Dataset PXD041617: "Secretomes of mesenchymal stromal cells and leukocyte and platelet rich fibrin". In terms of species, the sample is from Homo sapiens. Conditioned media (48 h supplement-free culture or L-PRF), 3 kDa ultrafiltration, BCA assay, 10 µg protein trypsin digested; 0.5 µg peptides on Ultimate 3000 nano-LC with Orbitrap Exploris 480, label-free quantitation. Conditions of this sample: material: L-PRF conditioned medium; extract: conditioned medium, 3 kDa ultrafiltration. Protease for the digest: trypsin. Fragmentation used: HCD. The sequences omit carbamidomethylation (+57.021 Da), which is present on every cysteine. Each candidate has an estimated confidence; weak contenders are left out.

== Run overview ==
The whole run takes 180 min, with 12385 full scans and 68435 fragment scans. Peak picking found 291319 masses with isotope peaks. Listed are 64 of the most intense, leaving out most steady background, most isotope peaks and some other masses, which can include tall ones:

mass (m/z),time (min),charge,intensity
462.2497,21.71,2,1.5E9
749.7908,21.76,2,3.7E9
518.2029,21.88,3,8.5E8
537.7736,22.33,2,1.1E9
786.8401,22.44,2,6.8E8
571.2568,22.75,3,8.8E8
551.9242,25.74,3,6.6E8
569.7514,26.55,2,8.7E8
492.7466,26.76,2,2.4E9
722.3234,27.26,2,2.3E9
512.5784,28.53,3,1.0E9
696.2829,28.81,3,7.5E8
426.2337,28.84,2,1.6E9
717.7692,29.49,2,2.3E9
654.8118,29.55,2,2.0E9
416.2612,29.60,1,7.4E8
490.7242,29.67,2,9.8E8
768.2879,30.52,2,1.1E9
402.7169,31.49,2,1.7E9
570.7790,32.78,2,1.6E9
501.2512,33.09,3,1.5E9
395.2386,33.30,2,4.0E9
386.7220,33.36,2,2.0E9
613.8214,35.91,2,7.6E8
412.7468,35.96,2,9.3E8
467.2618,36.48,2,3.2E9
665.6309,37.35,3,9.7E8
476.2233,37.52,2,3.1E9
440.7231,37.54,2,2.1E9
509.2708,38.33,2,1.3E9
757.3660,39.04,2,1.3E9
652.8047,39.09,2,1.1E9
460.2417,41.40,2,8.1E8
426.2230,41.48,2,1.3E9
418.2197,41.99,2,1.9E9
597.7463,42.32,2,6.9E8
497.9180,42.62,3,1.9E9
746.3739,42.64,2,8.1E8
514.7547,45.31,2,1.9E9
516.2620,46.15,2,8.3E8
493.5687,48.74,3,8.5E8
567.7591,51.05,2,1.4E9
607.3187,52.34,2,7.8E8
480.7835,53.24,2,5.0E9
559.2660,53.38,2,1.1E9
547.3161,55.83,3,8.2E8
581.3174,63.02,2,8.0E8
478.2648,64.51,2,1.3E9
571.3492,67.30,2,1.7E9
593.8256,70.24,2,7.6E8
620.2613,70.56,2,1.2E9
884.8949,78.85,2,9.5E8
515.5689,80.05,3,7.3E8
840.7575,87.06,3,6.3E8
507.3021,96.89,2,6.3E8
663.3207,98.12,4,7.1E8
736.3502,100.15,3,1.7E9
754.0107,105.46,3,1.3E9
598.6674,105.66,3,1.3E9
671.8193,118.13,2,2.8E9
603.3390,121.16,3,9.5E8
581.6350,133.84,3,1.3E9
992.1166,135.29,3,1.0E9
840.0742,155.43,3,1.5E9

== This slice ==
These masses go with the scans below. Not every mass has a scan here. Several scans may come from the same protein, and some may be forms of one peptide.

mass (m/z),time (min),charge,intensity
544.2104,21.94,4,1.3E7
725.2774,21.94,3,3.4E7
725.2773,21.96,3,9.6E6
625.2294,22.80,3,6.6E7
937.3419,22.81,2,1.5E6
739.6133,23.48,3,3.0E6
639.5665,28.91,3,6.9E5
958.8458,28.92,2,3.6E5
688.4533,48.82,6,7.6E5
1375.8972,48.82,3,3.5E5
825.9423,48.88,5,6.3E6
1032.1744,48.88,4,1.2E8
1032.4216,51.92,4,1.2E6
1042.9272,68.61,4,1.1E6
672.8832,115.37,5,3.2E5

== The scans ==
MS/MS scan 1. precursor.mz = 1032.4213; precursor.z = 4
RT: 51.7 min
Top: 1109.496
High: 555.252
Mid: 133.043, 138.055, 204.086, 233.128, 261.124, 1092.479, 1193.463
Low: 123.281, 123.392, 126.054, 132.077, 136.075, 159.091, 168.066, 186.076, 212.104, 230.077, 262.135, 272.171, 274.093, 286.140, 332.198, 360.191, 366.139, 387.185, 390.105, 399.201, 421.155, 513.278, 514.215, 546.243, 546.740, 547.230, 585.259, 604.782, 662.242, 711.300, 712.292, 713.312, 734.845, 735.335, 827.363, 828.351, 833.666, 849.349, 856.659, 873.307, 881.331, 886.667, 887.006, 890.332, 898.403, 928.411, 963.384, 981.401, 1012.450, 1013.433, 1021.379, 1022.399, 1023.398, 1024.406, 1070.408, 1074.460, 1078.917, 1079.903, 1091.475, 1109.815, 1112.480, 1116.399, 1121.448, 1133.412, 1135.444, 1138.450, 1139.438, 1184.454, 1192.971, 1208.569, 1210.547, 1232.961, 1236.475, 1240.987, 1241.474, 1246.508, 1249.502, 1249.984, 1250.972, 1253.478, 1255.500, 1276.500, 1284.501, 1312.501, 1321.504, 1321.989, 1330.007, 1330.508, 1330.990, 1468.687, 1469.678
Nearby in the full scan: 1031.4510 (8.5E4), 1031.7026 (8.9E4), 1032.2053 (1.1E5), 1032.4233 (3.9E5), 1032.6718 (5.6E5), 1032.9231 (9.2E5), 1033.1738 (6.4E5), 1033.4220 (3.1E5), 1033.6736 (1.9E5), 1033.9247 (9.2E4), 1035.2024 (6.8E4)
First choice: IGDTCDNNQDIDEDGHQNN[Deamidated]LDNCPYVPNANQADHDK
Posterior probability: 0.35
Competing matches: IGDTCDNNQDIDEDGHQN[Deamidated]NLDNCPYVPNANQADHDK, probability 0.30; IGDTCDNNQDIDEDGHQ[Deamidated]NNLDNCPYVPNANQADHDK, probability 0.20; IGDTCDNNQDIDEDGHQNNLDN[Deamidated]CPYVPNANQADHDK, probability 0.05
The peaks do not settle the modification site.
Peaks accounted for (best match):
262.135 → y2
399.201 → y3
585.259 → y5
713.312 → y6
827.363 → y7
898.403 → y8
1012.450 → y9
1109.496 → y10
555.252 → y10^2
1208.569 → y11
604.782 → y11^2
1468.687 → y13
734.845 → y13^2
286.140 → b3
387.185 → b4
662.242 → b6
890.332 → b8
1133.412 → b10
1246.508 → b11
1021.379 → b18^2
1078.917 → b19^2
1135.444 → b20^2
1192.971 → b21^2
1249.984 → b22^2
1330.007 → b23^2
1091.475 → y10-H2O
1092.479 → y10-NH3
546.243 → y10-H2O^2
546.740 → y10-NH3^2
873.307 → b8-NH3
1116.399 → b10-NH3
1070.408 → b19-NH3^2
1184.454 → b21-NH3^2
1240.987 → b22-H2O^2
1241.474 → b22-NH3^2
1321.504 → b23-NH3^2
212.104 → internal PN
230.077 → internal DN
233.128 → internal PY-CO
261.124 → internal PY
360.191 → internal PYV
390.105 → internal CDN
421.155 → internal CPY
133.043 → imm C(cam)
136.075 → imm Y
1193.463 → b21^2 M+1
1330.508 → b23^2 M+1
1469.678 → y13 M+1

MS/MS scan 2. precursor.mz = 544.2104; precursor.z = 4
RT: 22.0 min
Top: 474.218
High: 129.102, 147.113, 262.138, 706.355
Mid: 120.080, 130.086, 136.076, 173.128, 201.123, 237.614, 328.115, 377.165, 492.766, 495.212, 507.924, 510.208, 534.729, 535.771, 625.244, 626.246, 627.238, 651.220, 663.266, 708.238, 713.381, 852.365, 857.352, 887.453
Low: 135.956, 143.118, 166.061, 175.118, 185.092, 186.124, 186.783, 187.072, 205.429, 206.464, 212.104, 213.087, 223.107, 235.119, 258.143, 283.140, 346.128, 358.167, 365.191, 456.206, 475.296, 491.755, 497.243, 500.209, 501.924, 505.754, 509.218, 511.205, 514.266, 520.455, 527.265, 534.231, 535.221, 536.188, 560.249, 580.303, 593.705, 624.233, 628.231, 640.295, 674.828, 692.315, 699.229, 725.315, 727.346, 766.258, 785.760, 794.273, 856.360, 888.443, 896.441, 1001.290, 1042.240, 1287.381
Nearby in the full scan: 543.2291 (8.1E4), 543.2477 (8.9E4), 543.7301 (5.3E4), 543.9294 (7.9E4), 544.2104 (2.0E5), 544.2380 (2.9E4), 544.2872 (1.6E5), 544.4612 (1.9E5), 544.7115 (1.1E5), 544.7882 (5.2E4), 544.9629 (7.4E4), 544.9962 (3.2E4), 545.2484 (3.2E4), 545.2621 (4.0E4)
First choice: DGKGDACDHDDDNDGIPDDK
Posterior probability: 0.99
Peaks accounted for:
147.113 → y1
262.138 → y2
377.165 → y3
474.218 → y4
237.614 → y4^2
358.167 → b4
536.188 → b10^2
593.705 → b11^2
651.220 → b12^2
708.238 → b13^2
794.273 → b15^2
129.102 → y1-H2O
130.086 → y1-NH3
456.206 → y4-H2O
856.360 → y8-NH3
283.140 → b3-H2O
699.229 → b13-H2O^2
785.760 → b15-NH3^2
328.115 → internal PDD

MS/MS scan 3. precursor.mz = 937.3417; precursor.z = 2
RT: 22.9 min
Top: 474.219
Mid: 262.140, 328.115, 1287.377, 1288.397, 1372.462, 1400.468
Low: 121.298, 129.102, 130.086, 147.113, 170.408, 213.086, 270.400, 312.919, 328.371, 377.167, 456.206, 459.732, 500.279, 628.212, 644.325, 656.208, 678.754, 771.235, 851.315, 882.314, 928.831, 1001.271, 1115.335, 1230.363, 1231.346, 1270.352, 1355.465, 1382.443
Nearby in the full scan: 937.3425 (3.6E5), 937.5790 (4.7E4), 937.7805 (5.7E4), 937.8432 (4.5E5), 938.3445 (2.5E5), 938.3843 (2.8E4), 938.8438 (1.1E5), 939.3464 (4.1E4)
Compared with scan 2, the neutral mass is about 300.14 Da lighter. Shared peaks include scan 2's y1, y2, y3 and y4.
First choice: GDACDHDDDNDGIPDDK
Posterior probability: 0.99
Peaks accounted for:
147.113 → y1
262.140 → y2
377.167 → y3
474.219 → y4
644.325 → y6
851.315 → y15^2
656.208 → b6
771.235 → b7
1115.335 → b10
1230.363 → b11
1287.377 → b12
1400.468 → b13
129.102 → y1-H2O
130.086 → y1-NH3
456.206 → y4-H2O
1270.352 → b12-NH3
1382.443 → b13-H2O
628.212 → a6
1372.462 → a13
928.831 → p-NH3^2
213.086 → internal PD
328.115 → internal PDD

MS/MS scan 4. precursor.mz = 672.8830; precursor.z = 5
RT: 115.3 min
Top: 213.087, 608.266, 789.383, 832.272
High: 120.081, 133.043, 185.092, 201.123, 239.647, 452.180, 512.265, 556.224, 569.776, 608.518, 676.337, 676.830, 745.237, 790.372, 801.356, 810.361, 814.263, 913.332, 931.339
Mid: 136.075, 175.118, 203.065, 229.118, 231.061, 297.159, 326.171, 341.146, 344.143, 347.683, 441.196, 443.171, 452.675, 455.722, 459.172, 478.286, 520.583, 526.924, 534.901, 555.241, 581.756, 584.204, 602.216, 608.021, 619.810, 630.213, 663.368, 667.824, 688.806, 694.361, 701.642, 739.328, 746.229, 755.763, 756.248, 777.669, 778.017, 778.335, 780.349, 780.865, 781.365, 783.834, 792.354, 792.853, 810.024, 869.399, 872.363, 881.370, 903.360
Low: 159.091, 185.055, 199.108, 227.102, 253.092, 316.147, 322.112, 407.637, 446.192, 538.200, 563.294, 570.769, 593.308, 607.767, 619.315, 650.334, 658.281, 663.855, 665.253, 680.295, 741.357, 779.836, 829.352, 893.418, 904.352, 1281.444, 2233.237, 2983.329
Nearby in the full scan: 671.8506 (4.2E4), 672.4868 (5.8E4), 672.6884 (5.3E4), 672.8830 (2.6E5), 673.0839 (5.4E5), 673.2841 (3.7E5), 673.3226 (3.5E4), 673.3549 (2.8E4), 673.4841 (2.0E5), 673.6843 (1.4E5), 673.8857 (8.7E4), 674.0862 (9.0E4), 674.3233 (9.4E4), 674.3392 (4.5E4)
First choice: DDFDHDSVPDIDDICPENVDISETDFRR and an aluminium ion in place of three protons (+23.958 Da), position not fixed by the fragments
Posterior probability: 0.90
Peaks accounted for:
175.118 → y1
478.286 → y3
239.647 → y3^2
593.308 → y4
297.159 → y4^2
694.361 → y5
347.683 → y5^2
455.722 → y7^2
512.265 → y8^2
569.776 → y9^2
619.315 → y10^2
676.337 → y11^2
789.383 → y13^2
869.399 → y14^2
778.335 → y19^3
231.061 → b2
630.213 → b5
745.237 → b6
832.272 → b7
931.339 → b8
755.763 → b13^2
893.418 → y7-NH3
667.824 → y11-NH3^2
780.865 → y13-NH3^2
814.263 → b7-H2O
407.637 → b7-H2O^2
913.332 → b8-H2O
203.065 → a2
602.216 → a5
199.108 → internal PE-CO
201.123 → internal IS
227.102 → internal PE
229.118 → internal ID
253.092 → internal DH
316.147 → internal DIS
341.146 → internal PEN
344.143 → internal IDD
555.241 → internal PENVD
120.081 → imm F
133.043 → imm C(cam)
781.365 → y13-NH3^2 M+1

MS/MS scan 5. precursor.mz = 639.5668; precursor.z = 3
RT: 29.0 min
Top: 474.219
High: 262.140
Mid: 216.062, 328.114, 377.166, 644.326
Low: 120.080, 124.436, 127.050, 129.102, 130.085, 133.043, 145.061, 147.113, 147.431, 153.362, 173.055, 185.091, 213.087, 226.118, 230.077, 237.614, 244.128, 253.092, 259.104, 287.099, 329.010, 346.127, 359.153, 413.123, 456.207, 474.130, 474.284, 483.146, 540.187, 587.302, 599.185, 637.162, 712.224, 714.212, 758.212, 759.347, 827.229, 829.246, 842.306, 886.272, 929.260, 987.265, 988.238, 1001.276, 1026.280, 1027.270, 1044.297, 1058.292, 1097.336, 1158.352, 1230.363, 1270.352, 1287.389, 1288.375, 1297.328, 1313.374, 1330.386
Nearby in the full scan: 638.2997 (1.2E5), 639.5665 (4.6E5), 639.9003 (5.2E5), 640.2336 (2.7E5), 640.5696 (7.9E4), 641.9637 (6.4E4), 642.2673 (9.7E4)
Against scan 3, this peptide measures about 43.01 Da heavier. Shared peaks include that scan's y1, y2, y3, y4 and y6. Moved by the same mass: scan 3's b10 to 1158.352, b12 to 1330.386.
First choice: [Carbamyl]-GDACDHDDDNDGIPDDK
Posterior probability: 0.85
Peaks accounted for:
147.113 → y1
262.140 → y2
377.166 → y3
474.219 → y4
237.614 → y4^2
587.302 → y5
644.326 → y6
759.347 → y7
216.062 → b2
287.099 → b3
929.260 → b8
1044.297 → b9
1158.352 → b10
1330.386 → b12
129.102 → y1-H2O
130.085 → y1-NH3
244.128 → y2-H2O
359.153 → y3-H2O
456.207 → y4-H2O
842.306 → y15-H2O^2
1026.280 → b9-H2O
1313.374 → b12-NH3
259.104 → a3
145.061 → internal DG-CO
173.055 → internal DG
185.091 → internal PD-CO
213.087 → internal PD
230.077 → internal DN
253.092 → internal DH
328.114 → internal PDD
413.123 → internal CDH
483.146 → internal DHDD
133.043 → imm C(cam)

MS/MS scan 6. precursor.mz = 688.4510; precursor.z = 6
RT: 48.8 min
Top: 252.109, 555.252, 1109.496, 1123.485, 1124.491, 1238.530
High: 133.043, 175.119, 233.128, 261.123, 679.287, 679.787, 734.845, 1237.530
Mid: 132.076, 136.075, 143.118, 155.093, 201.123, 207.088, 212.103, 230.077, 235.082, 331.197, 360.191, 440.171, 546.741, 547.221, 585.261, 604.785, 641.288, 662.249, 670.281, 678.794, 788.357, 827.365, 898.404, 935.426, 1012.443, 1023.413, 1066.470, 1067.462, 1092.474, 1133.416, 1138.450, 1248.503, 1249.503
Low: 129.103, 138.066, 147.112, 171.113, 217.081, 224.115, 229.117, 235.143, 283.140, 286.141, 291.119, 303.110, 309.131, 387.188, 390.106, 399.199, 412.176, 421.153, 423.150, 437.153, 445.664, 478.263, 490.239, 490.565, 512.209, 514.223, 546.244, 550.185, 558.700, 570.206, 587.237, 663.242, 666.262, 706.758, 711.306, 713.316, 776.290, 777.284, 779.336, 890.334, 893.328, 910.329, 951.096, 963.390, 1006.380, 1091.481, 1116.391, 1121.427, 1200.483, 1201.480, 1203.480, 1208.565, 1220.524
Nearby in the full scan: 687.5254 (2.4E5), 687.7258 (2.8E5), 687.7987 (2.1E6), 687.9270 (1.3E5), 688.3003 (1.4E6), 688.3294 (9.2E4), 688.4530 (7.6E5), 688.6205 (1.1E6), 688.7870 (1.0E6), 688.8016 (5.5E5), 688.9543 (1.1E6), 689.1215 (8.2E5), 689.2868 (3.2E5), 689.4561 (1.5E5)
First choice: IGDTCDNNQDIDEDGHQNNLDNCPYVPNANQADHDK
Posterior probability: 0.99
Peaks accounted for:
147.112 → y1
399.199 → y3
514.223 → y4
585.261 → y5
713.316 → y6
827.365 → y7
898.404 → y8
1012.443 → y9
1109.496 → y10
555.252 → y10^2
1208.565 → y11
604.785 → y11^2
734.845 → y13^2
490.239 → y13^3
171.113 → b2
286.141 → b3
387.188 → b4
547.221 → b5
662.249 → b6
776.290 → b7
890.334 → b8
1133.416 → b10
1249.503 → b22^2
129.103 → y1-H2O
1091.481 → y10-H2O
1092.474 → y10-NH3
546.244 → y10-H2O^2
546.741 → y10-NH3^2
1116.391 → b10-NH3
143.118 → a2
283.140 → internal PNA
360.191 → internal PYV
390.106 → internal CDN
421.153 → internal CPY
133.043 → imm C(cam)
136.075 → imm Y

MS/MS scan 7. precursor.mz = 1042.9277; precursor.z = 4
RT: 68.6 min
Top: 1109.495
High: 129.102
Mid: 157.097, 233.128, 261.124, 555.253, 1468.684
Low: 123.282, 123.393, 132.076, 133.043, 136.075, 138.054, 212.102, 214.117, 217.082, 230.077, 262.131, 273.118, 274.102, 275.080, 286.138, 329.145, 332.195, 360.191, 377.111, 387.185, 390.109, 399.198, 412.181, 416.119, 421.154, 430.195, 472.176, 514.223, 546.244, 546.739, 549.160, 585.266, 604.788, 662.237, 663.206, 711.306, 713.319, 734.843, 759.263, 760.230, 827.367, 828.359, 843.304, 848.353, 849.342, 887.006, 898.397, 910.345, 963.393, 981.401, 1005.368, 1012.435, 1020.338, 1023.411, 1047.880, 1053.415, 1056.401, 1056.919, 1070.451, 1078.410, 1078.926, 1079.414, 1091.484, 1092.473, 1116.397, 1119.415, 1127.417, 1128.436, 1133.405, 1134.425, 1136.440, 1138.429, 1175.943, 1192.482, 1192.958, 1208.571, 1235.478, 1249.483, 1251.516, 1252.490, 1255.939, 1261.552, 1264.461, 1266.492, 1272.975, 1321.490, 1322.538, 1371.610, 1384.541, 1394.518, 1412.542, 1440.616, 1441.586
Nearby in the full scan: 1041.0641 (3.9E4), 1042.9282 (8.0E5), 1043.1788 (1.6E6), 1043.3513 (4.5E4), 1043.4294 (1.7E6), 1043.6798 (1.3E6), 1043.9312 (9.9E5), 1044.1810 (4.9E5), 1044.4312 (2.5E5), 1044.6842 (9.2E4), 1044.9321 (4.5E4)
First choice: [Carbamyl]-IGDTCDNNQDIDEDGHQNNLDNCPYVPNANQADHDK
Posterior probability: 0.35
Peaks accounted for:
399.198 → y3
514.223 → y4
585.266 → y5
713.319 → y6
827.367 → y7
898.397 → y8
1012.435 → y9
1109.495 → y10
555.253 → y10^2
1208.571 → y11
604.788 → y11^2
1371.610 → y12
1468.684 → y13
734.843 → y13^2
1440.616 → y25^2
157.097 → b1
214.117 → b2
329.145 → b3
430.195 → b4
1091.484 → y10-H2O
1092.473 → y10-NH3
546.244 → y10-H2O^2
546.739 → y10-NH3^2
412.181 → b4-H2O
129.102 → a1
212.102 → internal PN
217.082 → internal DT
230.077 → internal DN
233.128 → internal PY-CO
261.124 → internal PY
274.102 → internal GDT
275.080 → internal NC
360.191 → internal PYV
377.111 → internal DTC
390.109 → internal CDN
421.154 → internal CPY
472.176 → internal DNNQ
133.043 → imm C(cam)
136.075 → imm Y

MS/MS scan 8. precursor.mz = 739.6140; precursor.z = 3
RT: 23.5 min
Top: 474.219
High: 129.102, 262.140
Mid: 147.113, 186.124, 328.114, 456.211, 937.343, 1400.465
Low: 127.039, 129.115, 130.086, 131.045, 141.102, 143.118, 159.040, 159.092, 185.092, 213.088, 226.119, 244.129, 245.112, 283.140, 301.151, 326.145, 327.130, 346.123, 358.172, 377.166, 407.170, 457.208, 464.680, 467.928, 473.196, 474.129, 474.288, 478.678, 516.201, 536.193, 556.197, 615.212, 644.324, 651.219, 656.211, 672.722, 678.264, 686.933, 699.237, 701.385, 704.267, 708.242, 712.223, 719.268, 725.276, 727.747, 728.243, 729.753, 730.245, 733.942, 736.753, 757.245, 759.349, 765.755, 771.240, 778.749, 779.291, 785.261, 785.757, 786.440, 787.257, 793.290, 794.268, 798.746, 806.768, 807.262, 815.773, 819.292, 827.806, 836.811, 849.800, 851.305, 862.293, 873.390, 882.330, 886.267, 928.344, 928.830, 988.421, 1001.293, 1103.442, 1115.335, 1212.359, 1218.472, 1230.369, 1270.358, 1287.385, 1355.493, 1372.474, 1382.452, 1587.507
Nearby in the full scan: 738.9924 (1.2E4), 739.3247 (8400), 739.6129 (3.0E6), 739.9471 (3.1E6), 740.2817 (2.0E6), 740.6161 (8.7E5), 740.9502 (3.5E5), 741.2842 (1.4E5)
Compared with scan 2, the neutral mass is about 43.01 Da heavier. The peaks in common include that scan's y1, y2, y3 and y4. Moved by the same mass, divided by the ion's charge: that scan's b11^2 to 615.212, b12^2 to 672.722, b13^2 to 729.753, b15^2 to 815.773.
First choice: [Carbamyl]-DGKGDACDHDDDNDGIPDDK
Posterior probability: 0.85
Peaks accounted for:
147.113 → y1
262.140 → y2
377.166 → y3
474.219 → y4
644.324 → y6
759.349 → y7
873.390 → y8
988.421 → y9
1103.442 → y10
1218.472 → y11
678.264 → y12^2
851.305 → y15^2
937.343 → y17^2
686.933 → y19^3
159.040 → b1
516.201 → b5
862.293 → b8
615.212 → b11^2
672.722 → b12^2
729.753 → b13^2
787.257 → b14^2
815.773 → b15^2
129.102 → y1-H2O
130.086 → y1-NH3
244.129 → y2-H2O
245.112 → y2-NH3
456.211 → y4-H2O
928.344 → y17-H2O^2
928.830 → y17-NH3^2
326.145 → b3-H2O
327.130 → b3-NH3
730.245 → b7-NH3
778.749 → b14-NH3^2
806.768 → b15-H2O^2
807.262 → b15-NH3^2
131.045 → a1
733.942 → p-NH3^3
185.092 → internal PD-CO
186.124 → internal GK
213.088 → internal PD
301.151 → internal KGD
328.114 → internal PDD
358.172 → internal GKGD

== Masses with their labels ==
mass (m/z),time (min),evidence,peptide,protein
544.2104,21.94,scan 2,DGKGDACDHDDDNDGIPDDK,THBS1
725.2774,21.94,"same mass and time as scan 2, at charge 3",DGKGDACDHDDDNDGIPDDK,THBS1
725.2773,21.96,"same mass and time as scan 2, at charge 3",DGKGDACDHDDDNDGIPDDK,THBS1
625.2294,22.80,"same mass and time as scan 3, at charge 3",GDACDHDDDNDGIPDDK,THBS1
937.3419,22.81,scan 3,GDACDHDDDNDGIPDDK,THBS1
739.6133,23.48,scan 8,[Carbamyl]-DGKGDACDHDDDNDGIPDDK,THBS1
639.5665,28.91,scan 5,[Carbamyl]-GDACDHDDDNDGIPDDK,THBS1
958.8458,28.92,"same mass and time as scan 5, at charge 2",[Carbamyl]-GDACDHDDDNDGIPDDK,THBS1
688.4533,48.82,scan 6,IGDTCDNNQDIDEDGHQNNLDNCPYVPNANQADHDK,THBS1
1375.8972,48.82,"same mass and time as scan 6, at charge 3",IGDTCDNNQDIDEDGHQNNLDNCPYVPNANQADHDK,THBS1
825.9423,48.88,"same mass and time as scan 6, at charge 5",IGDTCDNNQDIDEDGHQNNLDNCPYVPNANQADHDK,THBS1
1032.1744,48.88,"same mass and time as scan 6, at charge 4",IGDTCDNNQDIDEDGHQNNLDNCPYVPNANQADHDK,THBS1
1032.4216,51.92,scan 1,IGDTCDNNQDIDEDGHQNN[Deamidated]LDNCPYVPNANQADHDK (site uncertain),THBS1
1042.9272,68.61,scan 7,[Carbamyl]-IGDTCDNNQDIDEDGHQNNLDNCPYVPNANQADHDK (only a guess),"THBS1, if the peptide is right"
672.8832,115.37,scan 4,DDFDHDSVPDIDDICPENVDISETDFRR with an aluminium ion in place of three protons (+23.958 Da); the site is not settled,THBS1

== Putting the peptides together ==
- Scans 1, 2, 3, 4, 5, 6 and 8: 4 peptides of Thrombospondin-1 (THBS1, P07996). These scans cover residues 852-907 and 932-959 of its 1170 residues. Scan 7 may belong here too.